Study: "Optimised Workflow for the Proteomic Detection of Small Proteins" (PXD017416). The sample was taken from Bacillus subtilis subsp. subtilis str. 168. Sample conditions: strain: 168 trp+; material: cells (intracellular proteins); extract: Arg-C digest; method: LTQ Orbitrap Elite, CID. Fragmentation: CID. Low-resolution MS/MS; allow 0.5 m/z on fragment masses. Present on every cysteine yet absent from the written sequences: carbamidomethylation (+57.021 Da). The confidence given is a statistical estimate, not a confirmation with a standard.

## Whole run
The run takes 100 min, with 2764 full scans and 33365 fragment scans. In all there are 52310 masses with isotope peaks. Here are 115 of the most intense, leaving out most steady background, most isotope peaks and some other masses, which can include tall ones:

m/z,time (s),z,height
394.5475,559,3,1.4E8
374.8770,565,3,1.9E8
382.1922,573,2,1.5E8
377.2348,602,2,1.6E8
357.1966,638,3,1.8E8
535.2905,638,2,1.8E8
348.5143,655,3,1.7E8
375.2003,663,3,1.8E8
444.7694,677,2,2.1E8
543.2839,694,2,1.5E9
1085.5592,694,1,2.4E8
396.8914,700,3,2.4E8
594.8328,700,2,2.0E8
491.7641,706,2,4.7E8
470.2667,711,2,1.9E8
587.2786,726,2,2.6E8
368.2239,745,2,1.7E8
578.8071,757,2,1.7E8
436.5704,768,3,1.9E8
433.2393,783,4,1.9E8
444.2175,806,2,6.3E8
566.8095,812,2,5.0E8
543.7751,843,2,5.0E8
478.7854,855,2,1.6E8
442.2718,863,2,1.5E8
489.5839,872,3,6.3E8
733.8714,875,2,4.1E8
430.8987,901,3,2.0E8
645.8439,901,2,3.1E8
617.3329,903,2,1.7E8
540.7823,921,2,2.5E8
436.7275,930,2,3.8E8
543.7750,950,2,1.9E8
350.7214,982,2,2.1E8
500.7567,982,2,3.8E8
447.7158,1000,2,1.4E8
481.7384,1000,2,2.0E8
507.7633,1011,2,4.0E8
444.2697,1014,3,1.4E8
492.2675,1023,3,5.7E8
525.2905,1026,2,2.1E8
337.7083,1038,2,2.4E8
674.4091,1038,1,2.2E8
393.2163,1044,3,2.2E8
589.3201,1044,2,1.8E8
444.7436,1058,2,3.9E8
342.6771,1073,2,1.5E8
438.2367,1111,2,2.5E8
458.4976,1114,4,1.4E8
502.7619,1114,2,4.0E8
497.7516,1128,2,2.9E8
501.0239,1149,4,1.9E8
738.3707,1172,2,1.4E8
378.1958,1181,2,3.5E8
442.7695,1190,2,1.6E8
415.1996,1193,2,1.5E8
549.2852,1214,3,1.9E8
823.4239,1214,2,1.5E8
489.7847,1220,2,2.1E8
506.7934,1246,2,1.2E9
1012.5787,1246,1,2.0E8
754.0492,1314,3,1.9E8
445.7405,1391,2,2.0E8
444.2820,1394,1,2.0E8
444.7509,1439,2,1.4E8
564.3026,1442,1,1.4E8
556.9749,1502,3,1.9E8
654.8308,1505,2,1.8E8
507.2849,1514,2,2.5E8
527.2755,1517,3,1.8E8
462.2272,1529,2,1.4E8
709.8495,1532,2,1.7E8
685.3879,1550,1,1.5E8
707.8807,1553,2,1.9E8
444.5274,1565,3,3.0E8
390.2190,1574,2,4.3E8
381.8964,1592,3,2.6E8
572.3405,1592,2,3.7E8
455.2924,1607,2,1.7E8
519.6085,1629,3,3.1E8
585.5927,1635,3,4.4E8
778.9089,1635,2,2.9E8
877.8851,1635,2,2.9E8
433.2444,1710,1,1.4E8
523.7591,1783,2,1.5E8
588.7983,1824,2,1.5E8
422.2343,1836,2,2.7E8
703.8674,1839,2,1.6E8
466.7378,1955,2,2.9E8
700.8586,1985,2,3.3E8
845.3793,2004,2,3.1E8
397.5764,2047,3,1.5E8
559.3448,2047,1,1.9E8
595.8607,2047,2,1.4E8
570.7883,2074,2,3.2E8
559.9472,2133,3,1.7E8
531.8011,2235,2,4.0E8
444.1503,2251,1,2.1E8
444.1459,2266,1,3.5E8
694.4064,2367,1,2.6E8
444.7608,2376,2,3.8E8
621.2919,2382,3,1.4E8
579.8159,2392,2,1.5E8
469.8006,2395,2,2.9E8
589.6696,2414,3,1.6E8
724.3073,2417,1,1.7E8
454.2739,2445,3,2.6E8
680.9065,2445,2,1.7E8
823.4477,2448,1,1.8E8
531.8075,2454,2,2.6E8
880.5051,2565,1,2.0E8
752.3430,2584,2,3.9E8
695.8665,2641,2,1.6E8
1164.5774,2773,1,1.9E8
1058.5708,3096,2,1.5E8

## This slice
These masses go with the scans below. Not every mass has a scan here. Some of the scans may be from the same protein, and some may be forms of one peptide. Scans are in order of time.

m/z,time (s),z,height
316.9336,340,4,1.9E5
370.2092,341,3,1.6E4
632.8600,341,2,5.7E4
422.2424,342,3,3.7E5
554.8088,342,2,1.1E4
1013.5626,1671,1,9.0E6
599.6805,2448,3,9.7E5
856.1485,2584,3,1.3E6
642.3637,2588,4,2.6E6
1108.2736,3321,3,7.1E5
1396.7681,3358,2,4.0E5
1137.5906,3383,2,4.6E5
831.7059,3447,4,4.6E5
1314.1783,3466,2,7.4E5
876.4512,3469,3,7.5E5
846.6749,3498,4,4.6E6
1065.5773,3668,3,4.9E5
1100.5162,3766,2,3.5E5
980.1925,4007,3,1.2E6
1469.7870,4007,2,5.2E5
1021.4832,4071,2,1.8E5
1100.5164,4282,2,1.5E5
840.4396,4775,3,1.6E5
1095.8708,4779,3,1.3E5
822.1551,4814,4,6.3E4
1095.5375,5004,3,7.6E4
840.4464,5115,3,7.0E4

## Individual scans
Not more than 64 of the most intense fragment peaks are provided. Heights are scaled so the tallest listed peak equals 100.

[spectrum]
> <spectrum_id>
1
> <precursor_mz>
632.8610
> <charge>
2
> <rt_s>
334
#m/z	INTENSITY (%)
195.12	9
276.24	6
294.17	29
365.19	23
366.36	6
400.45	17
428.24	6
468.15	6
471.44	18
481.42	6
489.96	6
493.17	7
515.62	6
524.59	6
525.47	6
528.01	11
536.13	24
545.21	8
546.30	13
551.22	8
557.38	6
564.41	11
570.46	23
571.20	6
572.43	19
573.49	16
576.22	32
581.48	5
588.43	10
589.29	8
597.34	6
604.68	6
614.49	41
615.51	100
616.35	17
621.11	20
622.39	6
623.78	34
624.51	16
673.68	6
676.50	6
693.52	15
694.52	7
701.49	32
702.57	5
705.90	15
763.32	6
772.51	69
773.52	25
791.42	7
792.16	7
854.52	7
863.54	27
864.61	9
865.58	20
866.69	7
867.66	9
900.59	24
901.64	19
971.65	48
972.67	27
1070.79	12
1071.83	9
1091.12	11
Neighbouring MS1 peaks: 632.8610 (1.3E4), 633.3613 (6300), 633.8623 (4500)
Peak annotations: 400.45 [y3+], 471.44 [y4+], 572.43 [y5+], 701.49 [y6+], 772.51 [y7+], 900.59 [y8+], 971.65 [y9+], 1070.79 [y10+], 536.13 [y10++], 195.12 [b2+], 294.17 [b3+], 365.19 [b4+], 564.41 [b6+], 693.52 [b7+], 865.58 [b9+], 276.24 [b3-H2O+], 676.50 [b7-NH3+], 623.78 [prec-H2O++], 366.36 [b4+ M+1], 694.52 [b7+ M+1], 702.57 [y6+ M+1], 773.52 [y7+ M+1], 866.69 [b9+ M+1], 972.67 [y9+ M+1], 1071.83 [y10+ M+1]
Peptide call: GHVAKAETAPKR (99%)
From: Large ribosomal subunit protein uL3 (rplC, P42920)

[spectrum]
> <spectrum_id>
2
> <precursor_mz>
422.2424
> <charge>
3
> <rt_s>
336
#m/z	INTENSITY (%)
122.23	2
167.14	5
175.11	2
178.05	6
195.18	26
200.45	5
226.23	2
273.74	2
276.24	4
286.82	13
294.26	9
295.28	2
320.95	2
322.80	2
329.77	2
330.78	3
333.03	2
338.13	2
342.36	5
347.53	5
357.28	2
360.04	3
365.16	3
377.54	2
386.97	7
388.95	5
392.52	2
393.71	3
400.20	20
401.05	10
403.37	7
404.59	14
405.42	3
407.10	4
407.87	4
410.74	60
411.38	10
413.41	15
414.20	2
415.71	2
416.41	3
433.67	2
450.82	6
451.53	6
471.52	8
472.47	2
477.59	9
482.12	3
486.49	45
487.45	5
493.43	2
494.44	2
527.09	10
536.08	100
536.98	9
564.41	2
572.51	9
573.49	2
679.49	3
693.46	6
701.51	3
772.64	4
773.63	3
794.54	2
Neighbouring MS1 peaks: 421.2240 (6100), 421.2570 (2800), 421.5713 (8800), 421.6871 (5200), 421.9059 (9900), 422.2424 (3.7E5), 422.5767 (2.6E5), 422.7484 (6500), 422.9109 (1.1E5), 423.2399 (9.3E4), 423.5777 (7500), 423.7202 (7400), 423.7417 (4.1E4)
Same neutral mass as scan 1, at another charge and at about the same time. Shared peaks include that scan's b6+, b7+, y3+, y4+, y5+, y6+, y7+ and y10++.
Peak annotations: 175.11 [y1+], 400.20 [y3+], 471.52 [y4+], 572.51 [y5+], 286.82 [y5++], 701.51 [y6+], 772.64 [y7+], 386.97 [y7++], 450.82 [y8++], 486.49 [y9++], 536.08 [y10++], 195.18 [b2+], 294.26 [b3+], 493.43 [b5+], 564.41 [b6+], 693.46 [b7+], 794.54 [b8+], 477.59 [y9-H2O++], 527.09 [y10-H2O++], 276.24 [b3-H2O+], 167.14 [a2+], 472.47 [y4+ M+1], 573.49 [y5+ M+1]
Peptide call: GHVAKAETAPKR (99%)
From: Large ribosomal subunit protein uL3 (rplC, P42920)

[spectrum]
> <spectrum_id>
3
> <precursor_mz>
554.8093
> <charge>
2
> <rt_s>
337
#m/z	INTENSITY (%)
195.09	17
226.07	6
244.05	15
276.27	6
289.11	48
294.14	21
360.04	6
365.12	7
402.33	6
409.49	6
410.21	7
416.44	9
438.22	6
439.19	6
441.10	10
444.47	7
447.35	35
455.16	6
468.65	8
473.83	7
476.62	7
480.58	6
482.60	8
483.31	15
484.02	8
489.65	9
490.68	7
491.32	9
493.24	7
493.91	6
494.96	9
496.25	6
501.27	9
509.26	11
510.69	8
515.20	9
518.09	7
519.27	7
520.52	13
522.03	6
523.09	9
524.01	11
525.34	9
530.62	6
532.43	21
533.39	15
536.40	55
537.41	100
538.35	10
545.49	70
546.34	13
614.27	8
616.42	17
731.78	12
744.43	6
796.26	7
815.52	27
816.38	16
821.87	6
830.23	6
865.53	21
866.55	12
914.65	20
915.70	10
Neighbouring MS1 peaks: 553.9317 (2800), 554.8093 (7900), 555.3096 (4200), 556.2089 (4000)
Against scan 2, this peptide measures about 156.10 Da lighter. The peaks in common include scan 2's b2+, b3+ and b5+. Shifted by that mass: that scan's y3+ to 244.05 (y2+ here), y5+ to 416.44 (y4+ here), y6+ to 545.49 (y5+ here), y7+ to 616.42 (y6+ here).
Peak annotations: 244.05 [y2+], 416.44 [y4+], 545.49 [y5+], 616.42 [y6+], 744.43 [y7+], 815.52 [y8+], 914.65 [y9+], 195.09 [b2+], 294.14 [b3+], 365.12 [b4+], 493.24 [b5+], 865.53 [b9+], 276.27 [b3-H2O+], 546.34 [y5+ M+1], 816.38 [y8+ M+1], 866.55 [b9+ M+1], 915.70 [y9+ M+1]
Peptide call: GHVAKAETAPK (99%)
From: Large ribosomal subunit protein uL3 (rplC, P42920)

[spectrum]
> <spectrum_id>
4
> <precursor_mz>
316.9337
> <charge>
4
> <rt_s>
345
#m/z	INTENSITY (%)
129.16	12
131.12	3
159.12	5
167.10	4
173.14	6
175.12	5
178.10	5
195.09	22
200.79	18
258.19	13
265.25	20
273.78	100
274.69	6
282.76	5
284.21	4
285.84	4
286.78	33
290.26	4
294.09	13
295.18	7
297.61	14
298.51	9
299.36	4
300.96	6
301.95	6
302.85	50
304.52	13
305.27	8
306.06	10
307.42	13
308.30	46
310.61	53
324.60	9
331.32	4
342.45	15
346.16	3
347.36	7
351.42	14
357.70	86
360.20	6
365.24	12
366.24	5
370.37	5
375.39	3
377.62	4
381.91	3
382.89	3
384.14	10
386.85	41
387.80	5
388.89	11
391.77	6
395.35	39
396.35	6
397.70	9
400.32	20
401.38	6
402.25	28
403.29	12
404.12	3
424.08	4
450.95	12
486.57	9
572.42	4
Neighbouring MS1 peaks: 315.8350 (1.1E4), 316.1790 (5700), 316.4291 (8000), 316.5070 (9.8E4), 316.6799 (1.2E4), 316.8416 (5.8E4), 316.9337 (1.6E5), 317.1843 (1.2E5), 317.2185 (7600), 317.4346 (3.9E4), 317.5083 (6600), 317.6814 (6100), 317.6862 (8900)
The same neutral mass as scan 2, in a different charge state and at about the same time. Recurring here: that scan's b3+, y1+, y3+, y5+, y5++, y7++, y8++ and y9++.
Peak annotations: 175.12 [y1+], 400.32 [y3+], 200.79 [y3++], 572.42 [y5+], 286.78 [y5++], 351.42 [y6++], 386.85 [y7++], 450.95 [y8++], 486.57 [y9++], 357.70 [y10+++], 195.09 [b2+], 294.09 [b3+], 365.24 [b4+], 397.70 [b8++], 273.78 [b6-H2O++], 388.89 [b8-H2O++], 167.10 [a2+], 401.38 [y3+ M+1]
Peptide call: GHVAKAETAPKR (99%)
From: Large ribosomal subunit protein uL3 (rplC, P42920)

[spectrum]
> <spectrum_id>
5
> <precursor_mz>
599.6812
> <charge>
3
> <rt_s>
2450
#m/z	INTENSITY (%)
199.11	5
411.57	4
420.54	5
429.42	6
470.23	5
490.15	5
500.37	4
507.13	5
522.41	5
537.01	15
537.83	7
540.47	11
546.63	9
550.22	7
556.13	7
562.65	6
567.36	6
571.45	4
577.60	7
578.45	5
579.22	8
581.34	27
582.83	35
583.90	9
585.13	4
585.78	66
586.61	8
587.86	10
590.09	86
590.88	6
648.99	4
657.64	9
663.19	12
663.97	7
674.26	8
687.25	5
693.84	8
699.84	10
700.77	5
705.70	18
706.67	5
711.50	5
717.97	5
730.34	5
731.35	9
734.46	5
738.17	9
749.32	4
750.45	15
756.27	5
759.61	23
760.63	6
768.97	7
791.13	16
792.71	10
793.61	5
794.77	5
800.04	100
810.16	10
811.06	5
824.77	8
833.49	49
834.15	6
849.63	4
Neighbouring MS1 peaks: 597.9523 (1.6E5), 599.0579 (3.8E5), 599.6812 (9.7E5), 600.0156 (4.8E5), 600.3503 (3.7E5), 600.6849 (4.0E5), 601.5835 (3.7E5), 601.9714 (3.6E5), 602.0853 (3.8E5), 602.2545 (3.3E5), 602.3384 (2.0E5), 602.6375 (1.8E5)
Peak annotations: 693.84 [y12++], 750.45 [y13++], 800.04 [y14++], 849.63 [y15++], 199.11 [b2+], 768.97 [b14++], 833.49 [b15++], 791.13 [y14-H2O++]
Peptide call: VVVLRPDLSLTKNTEL (99%)
From: Chorismate mutase AroH (aroH, P19080)

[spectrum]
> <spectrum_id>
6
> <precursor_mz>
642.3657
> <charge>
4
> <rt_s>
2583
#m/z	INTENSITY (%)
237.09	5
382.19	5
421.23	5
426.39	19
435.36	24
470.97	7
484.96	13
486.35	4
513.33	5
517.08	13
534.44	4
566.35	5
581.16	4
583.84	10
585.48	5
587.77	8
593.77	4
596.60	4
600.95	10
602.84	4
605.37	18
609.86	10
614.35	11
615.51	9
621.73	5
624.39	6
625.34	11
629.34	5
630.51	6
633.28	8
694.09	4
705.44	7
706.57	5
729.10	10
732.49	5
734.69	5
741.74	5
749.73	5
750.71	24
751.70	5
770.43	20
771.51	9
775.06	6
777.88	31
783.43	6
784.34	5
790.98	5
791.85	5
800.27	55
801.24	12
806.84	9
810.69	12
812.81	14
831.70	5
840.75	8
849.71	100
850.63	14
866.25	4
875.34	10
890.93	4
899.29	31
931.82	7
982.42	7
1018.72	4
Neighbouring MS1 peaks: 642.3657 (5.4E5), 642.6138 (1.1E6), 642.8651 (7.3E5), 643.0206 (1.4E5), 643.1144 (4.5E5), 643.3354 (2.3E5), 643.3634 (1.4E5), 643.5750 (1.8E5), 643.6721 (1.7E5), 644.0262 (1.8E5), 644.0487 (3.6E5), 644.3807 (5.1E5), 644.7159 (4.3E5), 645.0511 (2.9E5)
Relative to scan 5, the neutral mass is about 769.41 Da heavier. Shared peaks include scan 5's y12++, y13++, y14++ and y15++.
Peak annotations: 705.44 [y6+], 694.09 [y12++], 750.71 [y13++], 800.27 [y14++], 849.71 [y15++], 899.29 [y16++], 777.88 [y20+++], 810.69 [y21+++], 237.09 [b2+], 513.33 [b4+], 770.43 [b6+], 435.36 [b7++], 484.96 [b8++], 775.06 [b13++], 517.08 [b13+++], 831.70 [b14++], 875.34 [b15++], 583.84 [b15+++], 812.81 [b21+++], 382.19 [b3-H2O+], 624.39 [b5-H2O+], 614.35 [a5+], 771.51 [b6+ M+1]
Peptide call: HVYLEKVVVLRPDLSLTKNTEL (99%)
From: Chorismate mutase AroH (aroH, P19080)

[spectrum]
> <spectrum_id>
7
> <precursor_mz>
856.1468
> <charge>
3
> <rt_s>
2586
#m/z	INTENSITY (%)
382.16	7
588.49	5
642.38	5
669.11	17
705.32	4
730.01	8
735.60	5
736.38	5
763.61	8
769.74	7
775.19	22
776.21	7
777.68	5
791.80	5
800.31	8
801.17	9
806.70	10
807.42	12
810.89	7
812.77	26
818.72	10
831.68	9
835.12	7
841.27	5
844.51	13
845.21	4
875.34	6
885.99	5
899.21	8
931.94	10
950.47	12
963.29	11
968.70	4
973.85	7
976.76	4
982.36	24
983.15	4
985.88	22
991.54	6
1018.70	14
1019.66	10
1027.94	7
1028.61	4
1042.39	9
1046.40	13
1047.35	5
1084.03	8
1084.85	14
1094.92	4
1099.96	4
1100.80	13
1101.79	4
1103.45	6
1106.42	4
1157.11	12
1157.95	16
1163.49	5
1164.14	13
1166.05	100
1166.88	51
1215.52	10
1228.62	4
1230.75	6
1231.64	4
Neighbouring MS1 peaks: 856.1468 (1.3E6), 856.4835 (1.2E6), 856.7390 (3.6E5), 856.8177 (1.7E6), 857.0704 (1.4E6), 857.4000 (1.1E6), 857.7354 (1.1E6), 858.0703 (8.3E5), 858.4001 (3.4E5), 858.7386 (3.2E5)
Same neutral mass as scan 6, at another charge and at about the same time. Shared peaks include scan 6's b13++, b14++, b21+++, y6+ and y16++.
Peak annotations: 705.32 [y6+], 1018.70 [y9+], 1230.75 [y11+], 899.21 [y16++], 963.29 [y17++], 1084.03 [y19++], 1166.05 [y20++], 1215.52 [y21++], 642.38 [b5+], 968.70 [b8+], 669.11 [b11++], 775.19 [b13++], 831.68 [b14++], 931.94 [b16++], 982.36 [b17++], 1046.40 [b18++], 812.77 [b21+++], 382.16 [b3-H2O+], 950.47 [b8-H2O+], 800.31 [y14++ or y7-H2O+], 1019.66 [y9+ M+1], 1231.64 [y11+ M+1]
Peptide call: HVYLEKVVVLRPDLSLTKNTEL (99%)
From: Chorismate mutase AroH (aroH, P19080)

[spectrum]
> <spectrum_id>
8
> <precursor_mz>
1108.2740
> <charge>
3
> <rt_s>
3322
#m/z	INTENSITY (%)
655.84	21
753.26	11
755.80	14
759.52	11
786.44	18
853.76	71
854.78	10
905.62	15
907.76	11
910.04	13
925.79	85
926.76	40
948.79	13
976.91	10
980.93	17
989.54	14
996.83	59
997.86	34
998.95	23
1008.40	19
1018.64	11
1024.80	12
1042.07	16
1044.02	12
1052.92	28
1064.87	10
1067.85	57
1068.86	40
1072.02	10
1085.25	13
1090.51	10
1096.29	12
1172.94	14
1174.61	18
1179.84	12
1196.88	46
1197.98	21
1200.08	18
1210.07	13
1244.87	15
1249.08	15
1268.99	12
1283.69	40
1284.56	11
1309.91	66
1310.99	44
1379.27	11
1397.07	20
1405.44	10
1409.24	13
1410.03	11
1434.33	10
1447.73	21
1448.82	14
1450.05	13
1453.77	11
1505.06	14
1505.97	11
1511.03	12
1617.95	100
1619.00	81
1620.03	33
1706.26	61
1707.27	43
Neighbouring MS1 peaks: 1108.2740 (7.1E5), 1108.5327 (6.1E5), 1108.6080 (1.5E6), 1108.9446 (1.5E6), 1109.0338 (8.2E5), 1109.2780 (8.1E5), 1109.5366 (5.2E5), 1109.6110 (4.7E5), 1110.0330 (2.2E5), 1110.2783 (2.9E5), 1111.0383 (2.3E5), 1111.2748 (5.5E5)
Peak annotations: 925.79 [y8+], 996.83 [y9+], 1067.85 [y10+], 1196.88 [y11+], 1309.91 [y12+], 755.80 [y14++], 1706.26 [y16+], 853.76 [y16++], 1052.92 [y20++], 1174.61 [y22++], 1210.07 [y23++], 1283.69 [y24++], 1397.07 [y26++], 1447.73 [y27++], 905.62 [b8+], 753.26 [b14++], 1617.95 [b15+], 1200.08 [b23++], 1179.84 [y11-NH3+], 907.76 [b17++ or y8-H2O+], 926.76 [y8+ M+1], 997.86 [y9+ M+1], 1068.86 [y10+ M+1], 1197.98 [y11+ M+1], 1310.99 [y12+ M+1], 1619.00 [b15+ M+1], 1707.27 [y16+ M+1]
Peptide call: KIGMTQVFAENGDLIPVTVIEAAPNVVLQKK (99%)
From: Large ribosomal subunit protein uL3 (rplC, P42920)

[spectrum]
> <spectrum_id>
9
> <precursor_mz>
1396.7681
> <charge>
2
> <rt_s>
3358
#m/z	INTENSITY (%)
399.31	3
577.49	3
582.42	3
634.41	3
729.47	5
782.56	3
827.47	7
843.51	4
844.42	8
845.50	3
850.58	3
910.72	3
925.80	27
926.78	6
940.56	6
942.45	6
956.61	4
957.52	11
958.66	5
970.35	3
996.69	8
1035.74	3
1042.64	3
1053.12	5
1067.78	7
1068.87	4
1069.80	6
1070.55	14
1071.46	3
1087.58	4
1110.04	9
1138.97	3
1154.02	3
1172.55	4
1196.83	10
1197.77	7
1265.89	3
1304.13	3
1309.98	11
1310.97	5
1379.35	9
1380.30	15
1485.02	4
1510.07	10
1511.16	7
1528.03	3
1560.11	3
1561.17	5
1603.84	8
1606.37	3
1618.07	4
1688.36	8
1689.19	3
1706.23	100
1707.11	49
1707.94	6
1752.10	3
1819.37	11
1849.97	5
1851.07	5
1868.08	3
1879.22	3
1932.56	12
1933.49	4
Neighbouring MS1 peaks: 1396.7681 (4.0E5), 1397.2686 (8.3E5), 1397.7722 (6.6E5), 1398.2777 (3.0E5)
Compared with scan 8, this peptide measures about 530.28 Da lighter. The peaks in common include scan 8's y8+, y9+, y10+, y11+, y12+ and y16+. Shifted by that mass: that scan's b15+ to 1087.58 (b10+ here).
Peak annotations: 925.80 [y8+], 996.69 [y9+], 1067.78 [y10+], 1196.83 [y11+], 1309.98 [y12+], 1510.07 [y14+], 1706.23 [y16+], 1819.37 [y17+], 1932.56 [y18+], 1110.04 [y21++], 1087.58 [b10+], 1868.08 [b18+], 729.47 [b7-NH3+], 843.51 [b8-H2O+], 956.61 [b9-H2O+], 957.52 [b9-NH3+], 1069.80 [b10-H2O+], 1070.55 [b10-NH3+], 1265.89 [b12-H2O+], 926.78 [y8+ M+1], 958.66 [b9-NH3+ M+1], 1068.87 [y10+ M+1], 1071.46 [b10-NH3+ M+1], 1197.77 [y11+ M+1], 1310.97 [y12+ M+1], 1511.16 [y14+ M+1], 1707.11 [y16+ M+1], 1933.49 [y18+ M+1]
Peptide call: QVFAENGDLIPVTVIEAAPNVVLQKK (90%)
From: Large ribosomal subunit protein uL3 (rplC, P42920)

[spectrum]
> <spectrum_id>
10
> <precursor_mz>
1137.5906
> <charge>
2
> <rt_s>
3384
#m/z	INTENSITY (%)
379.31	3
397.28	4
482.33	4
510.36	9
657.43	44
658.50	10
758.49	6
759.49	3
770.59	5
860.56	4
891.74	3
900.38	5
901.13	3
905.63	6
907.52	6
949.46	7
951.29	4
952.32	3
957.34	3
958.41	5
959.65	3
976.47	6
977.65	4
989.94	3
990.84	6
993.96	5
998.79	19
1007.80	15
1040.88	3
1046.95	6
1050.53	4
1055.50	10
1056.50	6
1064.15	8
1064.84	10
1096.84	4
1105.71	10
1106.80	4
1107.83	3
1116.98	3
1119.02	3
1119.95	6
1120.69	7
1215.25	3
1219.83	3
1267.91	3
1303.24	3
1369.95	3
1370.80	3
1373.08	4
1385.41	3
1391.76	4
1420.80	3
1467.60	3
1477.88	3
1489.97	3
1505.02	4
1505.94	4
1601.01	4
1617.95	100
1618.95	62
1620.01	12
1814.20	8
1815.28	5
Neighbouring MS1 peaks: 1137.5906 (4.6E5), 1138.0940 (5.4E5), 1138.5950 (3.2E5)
Against scan 8, the neutral mass is about 1048.63 Da lighter. Shared peaks include that scan's b8+ and b15+. Moved by the same mass: that scan's y16+ to 657.43 (y6+ here).
Peak annotations: 657.43 [y6+], 770.59 [y7+], 998.79 [y9+], 1369.95 [y13+], 758.49 [b7+], 905.63 [b8+], 976.47 [b9+], 1105.71 [b10+], 1219.83 [b11+], 1391.76 [b13+], 1505.02 [b14+], 1617.95 [b15+], 1814.20 [b17+], 1007.80 [b19++], 1064.15 [b20++], 1601.01 [b15-NH3+], 1055.50 [y10+ or b20-H2O++], 658.50 [y6+ M+1], 759.49 [b7+ M+1], 977.65 [b9+ M+1], 1106.80 [b10+ M+1], 1370.80 [y13+ M+1], 1505.94 [b14+ M+1], 1618.95 [b15+ M+1], 1815.28 [b17+ M+1]
Peptide call: KIGMTQVFAENGDLIPVTVIE (99%)
From: Large ribosomal subunit protein uL3 (rplC, P42920)

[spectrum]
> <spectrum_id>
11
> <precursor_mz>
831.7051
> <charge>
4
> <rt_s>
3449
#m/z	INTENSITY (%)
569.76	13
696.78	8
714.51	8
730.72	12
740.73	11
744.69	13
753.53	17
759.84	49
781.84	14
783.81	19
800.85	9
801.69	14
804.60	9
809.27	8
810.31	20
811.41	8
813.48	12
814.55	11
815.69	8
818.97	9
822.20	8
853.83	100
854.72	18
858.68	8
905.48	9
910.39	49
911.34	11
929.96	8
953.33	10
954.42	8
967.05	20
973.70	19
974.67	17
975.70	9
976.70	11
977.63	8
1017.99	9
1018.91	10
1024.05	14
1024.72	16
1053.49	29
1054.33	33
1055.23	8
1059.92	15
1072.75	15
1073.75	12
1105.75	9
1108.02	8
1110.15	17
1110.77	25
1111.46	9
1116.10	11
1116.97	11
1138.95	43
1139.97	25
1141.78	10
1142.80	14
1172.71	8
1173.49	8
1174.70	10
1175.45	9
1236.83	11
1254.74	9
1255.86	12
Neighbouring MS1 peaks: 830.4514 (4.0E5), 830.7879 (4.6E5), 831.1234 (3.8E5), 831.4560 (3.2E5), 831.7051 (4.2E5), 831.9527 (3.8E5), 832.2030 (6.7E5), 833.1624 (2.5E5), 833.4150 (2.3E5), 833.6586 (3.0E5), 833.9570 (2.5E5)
Compared with scan 8, this peptide measures about 0.99 Da heavier. Shared peaks include scan 8's b8+, b14++, y16++ and y22++.
Peak annotations: 714.51 [y6+], 853.83 [y16++], 910.39 [y17++], 1024.05 [y19++], 1110.15 [y21++], 1174.70 [y22++], 905.48 [b8+], 976.70 [b9+], 1105.75 [b10+], 753.53 [b14++], 858.68 [b16++], 977.63 [b9+ M+1]
Peptide call: KIGMTQVFAEN(deam)GDLIPVTVIEAAPNVVLQKK (50%) or KIGMTQVFAENGDLIPVTVIEAAPN(deam)VVLQKK (15%)
From: Large ribosomal subunit protein uL3 (rplC, P42920), if the peptide is right

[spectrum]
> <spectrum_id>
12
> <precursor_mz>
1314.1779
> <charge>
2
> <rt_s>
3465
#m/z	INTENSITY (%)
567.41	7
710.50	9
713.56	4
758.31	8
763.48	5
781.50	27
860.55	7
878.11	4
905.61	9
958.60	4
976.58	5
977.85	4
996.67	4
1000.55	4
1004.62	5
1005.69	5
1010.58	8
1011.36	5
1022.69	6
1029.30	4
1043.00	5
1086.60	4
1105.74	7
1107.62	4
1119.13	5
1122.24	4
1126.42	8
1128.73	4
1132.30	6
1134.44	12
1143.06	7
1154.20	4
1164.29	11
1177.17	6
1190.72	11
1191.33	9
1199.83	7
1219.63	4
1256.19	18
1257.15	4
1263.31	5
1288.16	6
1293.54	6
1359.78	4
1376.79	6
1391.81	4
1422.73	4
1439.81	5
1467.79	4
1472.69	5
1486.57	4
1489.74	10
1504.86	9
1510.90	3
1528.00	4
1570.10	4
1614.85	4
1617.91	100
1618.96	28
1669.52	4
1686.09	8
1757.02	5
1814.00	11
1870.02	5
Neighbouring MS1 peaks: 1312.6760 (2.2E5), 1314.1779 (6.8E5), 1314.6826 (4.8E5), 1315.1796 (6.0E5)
Relative to scan 10, this peptide measures about 353.17 Da heavier. Shared peaks include that scan's b7+, b8+, b9+, b11+, b14+, b15+ and b17+. Shifted by that mass: that scan's y6+ to 1010.58 (y10+ here).
Peak annotations: 713.56 [y7+], 1010.58 [y10+], 1870.02 [y18+], 758.31 [b7+], 905.61 [b8+], 976.58 [b9+], 1219.63 [b11+], 1504.86 [b14+], 1617.91 [b15+], 1814.00 [b17+], 1164.29 [b22++], 958.60 [b9-H2O+], 1190.72 [b23-H2O++], 1618.96 [b15+ M+1]
Peptide call: KIGMTQVFAENGDLIPVTVIEAAPN (99%)
From: Large ribosomal subunit protein uL3 (rplC, P42920)

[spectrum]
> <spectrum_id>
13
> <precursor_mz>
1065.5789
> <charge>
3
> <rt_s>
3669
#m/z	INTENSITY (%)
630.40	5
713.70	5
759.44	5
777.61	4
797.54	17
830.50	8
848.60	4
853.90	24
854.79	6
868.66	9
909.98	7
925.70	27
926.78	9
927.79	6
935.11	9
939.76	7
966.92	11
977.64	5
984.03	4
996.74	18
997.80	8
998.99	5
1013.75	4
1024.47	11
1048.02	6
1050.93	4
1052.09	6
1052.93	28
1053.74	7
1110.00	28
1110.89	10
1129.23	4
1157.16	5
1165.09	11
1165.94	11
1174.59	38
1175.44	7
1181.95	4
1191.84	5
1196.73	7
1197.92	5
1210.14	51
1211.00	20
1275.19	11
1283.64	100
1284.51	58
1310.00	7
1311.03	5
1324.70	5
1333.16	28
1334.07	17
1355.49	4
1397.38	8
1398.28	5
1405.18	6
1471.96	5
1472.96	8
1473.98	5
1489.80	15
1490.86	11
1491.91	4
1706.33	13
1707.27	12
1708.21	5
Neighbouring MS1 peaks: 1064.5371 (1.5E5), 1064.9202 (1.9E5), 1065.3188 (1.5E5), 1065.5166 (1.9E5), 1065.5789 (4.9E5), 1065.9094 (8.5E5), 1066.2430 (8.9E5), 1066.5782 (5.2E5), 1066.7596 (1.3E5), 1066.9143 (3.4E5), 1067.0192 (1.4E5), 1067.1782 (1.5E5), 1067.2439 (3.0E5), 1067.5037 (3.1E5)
Relative to scan 8, the neutral mass is about 128.09 Da lighter. Shared peaks include that scan's y11+, y12+, y16+, y16++, y20++, y22++, y23++ and y24++. Moved by the same mass, divided by the ion's charge: scan 8's b8+ to 777.61 (b7+ here), b15+ to 1489.80 (b14+ here), y26++ to 1333.16 (y25++ here).
Peak annotations: 925.70 [y8+], 996.74 [y9+], 1196.73 [y11+], 1310.00 [y12+], 1706.33 [y16+], 853.90 [y16++], 966.92 [y18++], 1024.47 [y19++], 1052.93 [y20++], 1110.00 [y21++], 1174.59 [y22++], 1210.14 [y23++], 1283.64 [y24++], 1333.16 [y25++], 630.40 [b6+], 777.61 [b7+], 848.60 [b8+], 977.64 [b9+], 1489.80 [b14+], 759.44 [b7-H2O+], 830.50 [b8-H2O+], 1471.96 [b14-H2O+], 926.78 [y8+ M+1], 997.80 [y9+ M+1], 1197.92 [y11+ M+1], 1311.03 [y12+ M+1], 1490.86 [b14+ M+1], 1707.27 [y16+ M+1]
Peptide call: IGMTQVFAENGDLIPVTVIEAAPNVVLQKK (90%)
From: Large ribosomal subunit protein uL3 (rplC, P42920)

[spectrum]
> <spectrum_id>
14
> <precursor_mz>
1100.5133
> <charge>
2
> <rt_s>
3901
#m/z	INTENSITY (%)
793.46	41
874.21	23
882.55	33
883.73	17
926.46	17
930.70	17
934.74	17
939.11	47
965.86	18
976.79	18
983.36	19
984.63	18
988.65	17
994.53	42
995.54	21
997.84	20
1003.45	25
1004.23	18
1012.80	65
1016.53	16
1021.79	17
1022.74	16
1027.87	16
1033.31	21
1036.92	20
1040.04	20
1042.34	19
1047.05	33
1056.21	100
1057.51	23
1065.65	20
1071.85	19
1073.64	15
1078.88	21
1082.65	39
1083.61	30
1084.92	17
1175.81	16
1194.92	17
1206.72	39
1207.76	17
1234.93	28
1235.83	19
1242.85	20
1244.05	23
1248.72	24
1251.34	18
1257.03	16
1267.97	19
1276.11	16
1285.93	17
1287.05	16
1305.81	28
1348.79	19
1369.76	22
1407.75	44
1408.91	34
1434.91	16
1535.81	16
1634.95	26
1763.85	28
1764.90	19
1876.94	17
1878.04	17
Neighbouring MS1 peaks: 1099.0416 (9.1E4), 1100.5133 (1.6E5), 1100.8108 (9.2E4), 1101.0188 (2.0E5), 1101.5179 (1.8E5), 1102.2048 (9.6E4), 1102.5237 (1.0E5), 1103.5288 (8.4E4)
Peak annotations: 793.46 [y7+], 1021.79 [y9+], 1206.72 [y11+], 1305.81 [y12+], 1434.91 [y13+], 994.53 [b9+], 1407.75 [b13+], 1535.81 [b14+], 1634.95 [b15+], 1763.85 [b16+], 882.55 [b16++], 1876.94 [b17+], 939.11 [b17++], 1012.80 [b18++], 1056.21 [b19++], 995.54 [b9+ M+1], 1207.76 [y11+ M+1], 1408.91 [b13+ M+1], 1764.90 [b16+ M+1], 1878.04 [b17+ M+1]
Peptide call: GVEMDAYEVGQEVKVEIFSA (99%)
From: Large ribosomal subunit protein uL3 (rplC, P42920)

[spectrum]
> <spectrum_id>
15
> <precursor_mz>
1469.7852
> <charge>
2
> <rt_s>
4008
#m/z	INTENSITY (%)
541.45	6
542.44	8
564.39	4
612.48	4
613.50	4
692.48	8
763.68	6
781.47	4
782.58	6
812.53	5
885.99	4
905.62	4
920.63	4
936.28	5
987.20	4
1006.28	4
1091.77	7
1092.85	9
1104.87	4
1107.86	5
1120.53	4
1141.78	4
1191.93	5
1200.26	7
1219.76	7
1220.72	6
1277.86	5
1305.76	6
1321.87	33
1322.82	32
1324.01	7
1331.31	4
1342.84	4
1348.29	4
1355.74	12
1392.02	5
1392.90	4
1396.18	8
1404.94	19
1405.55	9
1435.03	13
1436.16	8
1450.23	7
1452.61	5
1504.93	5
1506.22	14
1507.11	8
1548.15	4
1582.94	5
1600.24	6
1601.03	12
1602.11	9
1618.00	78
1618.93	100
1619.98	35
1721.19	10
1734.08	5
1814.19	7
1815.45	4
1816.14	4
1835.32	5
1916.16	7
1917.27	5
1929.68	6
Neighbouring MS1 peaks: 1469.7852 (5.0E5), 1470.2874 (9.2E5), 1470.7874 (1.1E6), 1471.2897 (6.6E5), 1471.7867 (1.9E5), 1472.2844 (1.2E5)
Compared with scan 12, this peptide measures about 311.21 Da heavier. Shared peaks include scan 12's b8+, b11+, b14+, b15+ and b17+. Shifted by that mass: that scan's y10+ to 1321.87 (y13+ here).
Peak annotations: 541.45 [y5+], 612.48 [y6+], 812.53 [y8+], 1321.87 [y13+], 1435.03 [y14+], 1548.15 [y15+], 905.62 [b8+], 1219.76 [b11+], 1504.93 [b14+], 1618.00 [b15+], 1814.19 [b17+], 1107.86 [y11-H2O+], 1816.14 [y18-H2O+], 1601.03 [b15-NH3+], 1220.72 [b11+ M+1], 1322.82 [y13+ M+1], 1436.16 [y14+ M+1], 1602.11 [b15-NH3+ M+1]
Peptide call: KIGMTQVFAENGDLIPVTVIEAAPNVVL (90%)
From: Large ribosomal subunit protein uL3 (rplC, P42920)

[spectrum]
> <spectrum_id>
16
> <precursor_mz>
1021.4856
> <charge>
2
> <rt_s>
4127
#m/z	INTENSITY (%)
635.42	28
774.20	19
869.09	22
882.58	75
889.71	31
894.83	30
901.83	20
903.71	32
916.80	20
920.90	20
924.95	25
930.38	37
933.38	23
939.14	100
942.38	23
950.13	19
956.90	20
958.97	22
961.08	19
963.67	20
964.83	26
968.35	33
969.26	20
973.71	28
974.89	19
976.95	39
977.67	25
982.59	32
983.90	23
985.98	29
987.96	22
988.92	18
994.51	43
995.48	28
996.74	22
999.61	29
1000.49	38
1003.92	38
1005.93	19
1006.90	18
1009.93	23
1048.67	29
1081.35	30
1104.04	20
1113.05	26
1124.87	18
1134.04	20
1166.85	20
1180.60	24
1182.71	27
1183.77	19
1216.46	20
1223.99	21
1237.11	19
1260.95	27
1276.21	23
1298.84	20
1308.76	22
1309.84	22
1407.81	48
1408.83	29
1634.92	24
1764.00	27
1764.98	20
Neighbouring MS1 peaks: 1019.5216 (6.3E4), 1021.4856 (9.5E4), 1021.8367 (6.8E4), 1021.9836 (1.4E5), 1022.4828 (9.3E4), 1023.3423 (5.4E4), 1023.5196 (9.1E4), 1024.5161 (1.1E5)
Peak annotations: -
Peptide call: no confident match

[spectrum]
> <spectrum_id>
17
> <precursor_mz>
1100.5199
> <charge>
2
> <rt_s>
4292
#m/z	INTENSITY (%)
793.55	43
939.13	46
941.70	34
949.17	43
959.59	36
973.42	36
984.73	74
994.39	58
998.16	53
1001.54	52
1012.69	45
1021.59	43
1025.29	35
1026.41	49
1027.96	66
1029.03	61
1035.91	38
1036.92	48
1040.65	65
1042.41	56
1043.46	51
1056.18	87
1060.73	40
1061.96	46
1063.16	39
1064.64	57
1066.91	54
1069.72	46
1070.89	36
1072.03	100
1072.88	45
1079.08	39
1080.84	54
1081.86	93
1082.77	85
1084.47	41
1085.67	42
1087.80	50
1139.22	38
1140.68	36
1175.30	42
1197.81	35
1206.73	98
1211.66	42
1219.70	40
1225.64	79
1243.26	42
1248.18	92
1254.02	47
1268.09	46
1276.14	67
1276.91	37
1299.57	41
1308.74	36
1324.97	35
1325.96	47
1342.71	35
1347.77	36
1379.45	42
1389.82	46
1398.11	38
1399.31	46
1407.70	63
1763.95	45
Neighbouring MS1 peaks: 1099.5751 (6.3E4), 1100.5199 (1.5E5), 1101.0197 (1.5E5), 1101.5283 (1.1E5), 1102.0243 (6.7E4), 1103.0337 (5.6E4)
The same precursor as scan 14, but 7 min later. Recurring here: scan 14's b9+, b13+, b16+, y7+, y9+ and y11+.
Peak annotations: 793.55 [y7+], 1021.59 [y9+], 1206.73 [y11+], 994.39 [b9+], 1308.74 [b12+], 1407.70 [b13+], 1763.95 [b16+]
Peptide call: GVEMDAYEVGQEVKVEIFSA (65%)
From: Large ribosomal subunit protein uL3 (rplC, P42920), if the peptide is right

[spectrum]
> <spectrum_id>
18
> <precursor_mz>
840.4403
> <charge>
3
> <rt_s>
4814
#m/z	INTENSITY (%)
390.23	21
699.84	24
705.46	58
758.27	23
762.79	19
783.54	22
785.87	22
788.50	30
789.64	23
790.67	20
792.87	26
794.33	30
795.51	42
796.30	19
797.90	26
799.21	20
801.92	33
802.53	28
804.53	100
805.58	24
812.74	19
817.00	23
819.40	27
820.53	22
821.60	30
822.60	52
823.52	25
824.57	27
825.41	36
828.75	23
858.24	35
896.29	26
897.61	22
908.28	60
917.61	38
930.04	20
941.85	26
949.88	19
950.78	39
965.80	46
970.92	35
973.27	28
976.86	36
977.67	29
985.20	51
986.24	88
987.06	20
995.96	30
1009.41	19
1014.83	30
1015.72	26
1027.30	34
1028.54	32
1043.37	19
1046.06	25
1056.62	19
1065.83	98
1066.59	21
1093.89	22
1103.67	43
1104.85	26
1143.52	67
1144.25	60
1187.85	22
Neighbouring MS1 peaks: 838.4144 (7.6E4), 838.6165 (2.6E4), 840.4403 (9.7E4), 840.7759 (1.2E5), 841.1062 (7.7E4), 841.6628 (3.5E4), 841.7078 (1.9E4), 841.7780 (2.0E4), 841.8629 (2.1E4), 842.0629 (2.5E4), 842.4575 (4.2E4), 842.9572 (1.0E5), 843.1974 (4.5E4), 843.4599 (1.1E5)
Peak annotations: 390.23 [y4+], 705.46 [y7+], 804.53 [y8+], 917.61 [y9+], 1103.67 [y11+], 801.92 [b15++], 908.28 [b17++], 965.80 [b18++], 1065.83 [b20++], 1143.52 [b22++], 1056.62 [b20-H2O++], 805.58 [y8+ M+1], 1104.85 [y11+ M+1]
Peptide call: EVGQEVKVEIFSAGEIVDVTGVSK (90%)
From: Large ribosomal subunit protein uL3 (rplC, P42920)

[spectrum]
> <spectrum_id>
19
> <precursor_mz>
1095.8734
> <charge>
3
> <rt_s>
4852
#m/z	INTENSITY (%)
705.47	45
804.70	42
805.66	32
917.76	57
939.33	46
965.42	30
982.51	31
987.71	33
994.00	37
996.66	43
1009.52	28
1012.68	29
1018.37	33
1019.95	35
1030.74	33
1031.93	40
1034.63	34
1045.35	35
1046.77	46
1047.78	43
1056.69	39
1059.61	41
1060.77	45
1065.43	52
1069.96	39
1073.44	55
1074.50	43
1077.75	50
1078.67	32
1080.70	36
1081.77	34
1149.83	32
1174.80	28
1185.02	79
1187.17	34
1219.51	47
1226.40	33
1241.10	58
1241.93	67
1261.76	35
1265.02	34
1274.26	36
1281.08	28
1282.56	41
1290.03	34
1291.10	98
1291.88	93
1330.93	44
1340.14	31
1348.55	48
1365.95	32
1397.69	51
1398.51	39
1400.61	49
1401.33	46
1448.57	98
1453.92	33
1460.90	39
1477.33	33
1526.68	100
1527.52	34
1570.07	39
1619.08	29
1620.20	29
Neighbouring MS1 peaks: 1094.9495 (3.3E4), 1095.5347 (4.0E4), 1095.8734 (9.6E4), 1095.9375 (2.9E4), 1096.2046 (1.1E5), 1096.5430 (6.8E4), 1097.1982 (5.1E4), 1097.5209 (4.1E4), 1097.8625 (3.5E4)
Peak annotations: 705.47 [y7+], 804.70 [y8+], 917.76 [y9+], 1046.77 [y10+], 1174.80 [y12+], 1261.76 [y13+], 1056.69 [b19++], 1241.93 [b23++], 1477.33 [b28++]
Peptide call: GVEMDAYEVGQ(deam)EVKVEIFSAGEIVDVTGVSK (40%) or GVEMDAYEVGQEVKVEIFSAGEIVDVTGVSK with an M+1 precursor (30%)
From: Large ribosomal subunit protein uL3 (rplC, P42920), if the peptide is right

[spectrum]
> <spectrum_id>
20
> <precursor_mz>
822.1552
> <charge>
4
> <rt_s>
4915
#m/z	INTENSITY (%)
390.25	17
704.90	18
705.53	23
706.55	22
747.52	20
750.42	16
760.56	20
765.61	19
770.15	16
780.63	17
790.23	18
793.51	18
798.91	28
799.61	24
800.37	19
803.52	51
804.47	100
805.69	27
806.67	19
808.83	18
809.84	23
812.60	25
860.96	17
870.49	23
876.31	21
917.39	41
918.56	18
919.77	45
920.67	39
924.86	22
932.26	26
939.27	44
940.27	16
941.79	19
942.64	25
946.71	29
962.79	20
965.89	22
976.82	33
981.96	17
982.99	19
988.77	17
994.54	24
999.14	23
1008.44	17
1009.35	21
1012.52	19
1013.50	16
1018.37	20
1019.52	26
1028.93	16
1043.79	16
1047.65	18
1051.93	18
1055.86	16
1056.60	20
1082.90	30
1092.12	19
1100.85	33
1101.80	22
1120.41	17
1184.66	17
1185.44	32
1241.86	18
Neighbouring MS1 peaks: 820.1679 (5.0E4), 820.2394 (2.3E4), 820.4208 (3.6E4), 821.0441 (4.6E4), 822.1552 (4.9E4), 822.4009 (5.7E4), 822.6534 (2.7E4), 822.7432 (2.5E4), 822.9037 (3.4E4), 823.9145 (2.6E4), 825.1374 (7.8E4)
Peak annotations: 390.25 [y4+], 705.53 [y7+], 804.47 [y8+], 917.39 [y9+], 1043.79 [y29+++], 994.54 [b9+], 939.27 [b17++], 1012.52 [b18++], 1120.41 [b21++], 1184.66 [b22++], 918.56 [y9+ M+1]
Peptide call: GVEMDAYEVGQEVKVEIFSAGEIVDVTGVSK with an M+1 precursor (70%) or GVEMDAYEVGQ(deam)EVKVEIFSAGEIVDVTGVSK (15%)
From: Large ribosomal subunit protein uL3 (rplC, P42920)

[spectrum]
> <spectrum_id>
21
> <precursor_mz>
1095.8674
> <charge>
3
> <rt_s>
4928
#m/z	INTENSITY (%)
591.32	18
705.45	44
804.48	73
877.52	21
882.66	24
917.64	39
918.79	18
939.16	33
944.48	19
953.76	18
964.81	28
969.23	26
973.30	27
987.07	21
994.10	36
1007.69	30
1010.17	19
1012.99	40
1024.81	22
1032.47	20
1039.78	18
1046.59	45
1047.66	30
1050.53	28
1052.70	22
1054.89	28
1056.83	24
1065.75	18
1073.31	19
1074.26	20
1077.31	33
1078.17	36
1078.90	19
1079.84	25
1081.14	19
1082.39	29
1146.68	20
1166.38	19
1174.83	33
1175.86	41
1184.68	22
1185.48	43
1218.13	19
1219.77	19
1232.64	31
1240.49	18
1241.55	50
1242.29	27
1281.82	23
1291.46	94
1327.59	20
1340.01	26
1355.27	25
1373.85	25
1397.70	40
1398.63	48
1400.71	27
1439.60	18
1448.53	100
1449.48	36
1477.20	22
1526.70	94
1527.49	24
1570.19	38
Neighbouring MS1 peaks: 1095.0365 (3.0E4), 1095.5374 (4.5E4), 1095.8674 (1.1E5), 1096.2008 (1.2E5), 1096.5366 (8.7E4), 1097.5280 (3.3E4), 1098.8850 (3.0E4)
Relative to scan 18, the neutral mass is about 766.28 Da heavier. Recurring here: scan 18's y7+, y8+ and y9+. Shifted by that mass, divided by the ion's charge: that scan's b15++ to 1185.48 (b22++ here), b17++ to 1291.46 (b24++ here), b20++ to 1448.53 (b27++ here), b22++ to 1526.70 (b29++ here).
Peak annotations: 705.45 [y7+], 804.48 [y8+], 917.64 [y9+], 1046.59 [y10+], 1174.83 [y12+], 1146.68 [y22++], 1077.31 [y30+++], 1012.99 [b18++], 1056.83 [b19++], 1185.48 [b22++], 1241.55 [b23++], 1291.46 [b24++], 1398.63 [b26++], 1448.53 [b27++], 1477.20 [b28++], 1526.70 [b29++], 1570.19 [b30++], 1232.64 [b23-H2O++], 918.79 [y9+ M+1], 1047.66 [y10+ M+1]
Peptide call: GVEMDAYEVGQ(deam)EVKVEIFSAGEIVDVTGVSK (70%)
From: Large ribosomal subunit protein uL3 (rplC, P42920), if the peptide is right

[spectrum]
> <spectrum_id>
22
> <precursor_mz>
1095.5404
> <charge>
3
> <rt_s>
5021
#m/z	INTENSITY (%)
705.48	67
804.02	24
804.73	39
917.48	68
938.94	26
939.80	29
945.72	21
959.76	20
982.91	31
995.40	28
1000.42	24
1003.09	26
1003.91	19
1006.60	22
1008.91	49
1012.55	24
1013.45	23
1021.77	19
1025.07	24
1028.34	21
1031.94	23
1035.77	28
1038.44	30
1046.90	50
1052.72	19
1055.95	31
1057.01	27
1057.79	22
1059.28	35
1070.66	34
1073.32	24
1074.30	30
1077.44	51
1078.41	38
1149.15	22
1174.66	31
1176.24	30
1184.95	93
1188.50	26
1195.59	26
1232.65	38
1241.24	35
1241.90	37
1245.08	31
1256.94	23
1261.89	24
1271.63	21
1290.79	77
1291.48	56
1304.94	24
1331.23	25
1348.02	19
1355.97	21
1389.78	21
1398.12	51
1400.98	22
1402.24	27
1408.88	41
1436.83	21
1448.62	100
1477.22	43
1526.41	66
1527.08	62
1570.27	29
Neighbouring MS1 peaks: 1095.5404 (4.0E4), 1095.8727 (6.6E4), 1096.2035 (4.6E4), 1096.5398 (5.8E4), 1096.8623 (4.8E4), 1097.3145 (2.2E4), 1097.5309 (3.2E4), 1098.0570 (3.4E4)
Relative to scan 18, this peptide measures about 765.30 Da heavier. The peaks in common include that scan's y7+, y8+ and y9+. Shifted by that mass, divided by the ion's charge: that scan's b15++ to 1184.95 (b22++ here), b17++ to 1290.79 (b24++ here), b20++ to 1448.62 (b27++ here), b22++ to 1526.41 (b29++ here).
Peak annotations: 705.48 [y7+], 804.73 [y8+], 917.48 [y9+], 1046.90 [y10+], 1174.66 [y12+], 1261.89 [y13+], 1408.88 [y14+], 939.80 [y18++], 938.94 [b17++], 1012.55 [b18++], 1055.95 [b19++], 1184.95 [b22++], 1241.24 [b23++], 1290.79 [b24++], 1398.12 [b26++], 1448.62 [b27++], 1526.41 [b29++]
Peptide call: GVEMDAYEVGQEVKVEIFSAGEIVDVTGVSK (90%)
From: Large ribosomal subunit protein uL3 (rplC, P42920)

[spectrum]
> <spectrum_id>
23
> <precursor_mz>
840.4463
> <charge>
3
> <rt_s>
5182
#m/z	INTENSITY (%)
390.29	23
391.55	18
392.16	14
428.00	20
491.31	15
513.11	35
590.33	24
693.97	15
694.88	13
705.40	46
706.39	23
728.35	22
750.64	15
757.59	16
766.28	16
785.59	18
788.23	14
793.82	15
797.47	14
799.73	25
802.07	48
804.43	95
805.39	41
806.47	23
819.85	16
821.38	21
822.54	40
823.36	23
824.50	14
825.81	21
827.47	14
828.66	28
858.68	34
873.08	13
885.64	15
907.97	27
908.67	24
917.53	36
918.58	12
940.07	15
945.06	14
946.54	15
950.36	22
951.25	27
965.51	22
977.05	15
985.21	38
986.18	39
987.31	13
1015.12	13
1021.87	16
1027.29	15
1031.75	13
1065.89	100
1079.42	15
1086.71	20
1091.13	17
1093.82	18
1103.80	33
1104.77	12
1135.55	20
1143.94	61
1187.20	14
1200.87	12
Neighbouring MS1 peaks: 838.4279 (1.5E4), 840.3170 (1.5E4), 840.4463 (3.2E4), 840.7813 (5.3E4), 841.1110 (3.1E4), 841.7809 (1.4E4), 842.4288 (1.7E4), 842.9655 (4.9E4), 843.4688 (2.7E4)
The same precursor as scan 18, but 6 min later. The peaks in common include scan 18's b18++, b20++, b22++, y4+, y7+, y8+, y9+ and y11+.
Peak annotations: 390.29 [y4+], 491.31 [y5+], 590.33 [y6+], 705.40 [y7+], 804.43 [y8+], 917.53 [y9+], 1103.80 [y11+], 802.07 [b15++], 858.68 [b16++], 907.97 [b17++], 965.51 [b18++], 1015.12 [b19++], 1065.89 [b20++], 1143.94 [b22++], 706.39 [y7+ M+1], 805.39 [y8+ M+1], 918.58 [y9+ M+1], 1104.77 [y11+ M+1]
Peptide call: EVGQEVKVEIFSAGEIVDVTGVSK (90%)
From: Large ribosomal subunit protein uL3 (rplC, P42920)

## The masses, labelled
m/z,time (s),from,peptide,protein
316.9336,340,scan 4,GHVAKAETAPKR,rplC
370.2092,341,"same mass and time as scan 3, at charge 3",GHVAKAETAPK,rplC
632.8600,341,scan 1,GHVAKAETAPKR,rplC
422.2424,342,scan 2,GHVAKAETAPKR,rplC
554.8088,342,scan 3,GHVAKAETAPK,rplC
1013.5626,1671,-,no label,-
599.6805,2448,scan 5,VVVLRPDLSLTKNTEL,aroH
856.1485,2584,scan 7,HVYLEKVVVLRPDLSLTKNTEL,aroH
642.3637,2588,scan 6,HVYLEKVVVLRPDLSLTKNTEL,aroH
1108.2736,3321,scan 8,KIGMTQVFAENGDLIPVTVIEAAPNVVLQKK,rplC
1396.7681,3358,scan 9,QVFAENGDLIPVTVIEAAPNVVLQKK,rplC
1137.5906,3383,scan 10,KIGMTQVFAENGDLIPVTVIE,rplC
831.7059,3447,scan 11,KIGMTQVFAEN(deam)GDLIPVTVIEAAPNVVLQKK (uncertain),"rplC, if the peptide is right"
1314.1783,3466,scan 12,KIGMTQVFAENGDLIPVTVIEAAPN,rplC
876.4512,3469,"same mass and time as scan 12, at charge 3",KIGMTQVFAENGDLIPVTVIEAAPN,rplC
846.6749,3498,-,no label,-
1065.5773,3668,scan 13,IGMTQVFAENGDLIPVTVIEAAPNVVLQKK,rplC
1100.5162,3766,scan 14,GVEMDAYEVGQEVKVEIFSA,rplC
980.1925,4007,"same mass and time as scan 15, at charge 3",KIGMTQVFAENGDLIPVTVIEAAPNVVL,rplC
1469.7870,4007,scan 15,KIGMTQVFAENGDLIPVTVIEAAPNVVL,rplC
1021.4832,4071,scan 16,no label,-
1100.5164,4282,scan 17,GVEMDAYEVGQEVKVEIFSA (uncertain),"rplC, if the peptide is right"
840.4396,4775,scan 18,EVGQEVKVEIFSAGEIVDVTGVSK,rplC
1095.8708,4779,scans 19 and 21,GVEMDAYEVGQ(deam)EVKVEIFSAGEIVDVTGVSK (uncertain),"rplC, if the peptide is right"
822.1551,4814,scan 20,GVEMDAYEVGQEVKVEIFSAGEIVDVTGVSK with an M+1 precursor (uncertain),rplC
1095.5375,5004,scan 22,GVEMDAYEVGQEVKVEIFSAGEIVDVTGVSK,rplC
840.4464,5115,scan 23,EVGQEVKVEIFSAGEIVDVTGVSK,rplC

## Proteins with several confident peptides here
- Scans 1, 2, 3, 4, 8, 9, 10, 12, 13, 14, 15, 18, 20, 22 and 23: 11 peptides of Large ribosomal subunit protein uL3 (rplC, P42920). These scans cover residues 9-39, 67-78 and 85-115 of its 209 residues. Scans 11, 17, 19 and 21 may belong here too.
- Scans 5, 6 and 7: 2 peptides of Chorismate mutase AroH (aroH, P19080). These scans cover residues 106-127 of its 127 residues.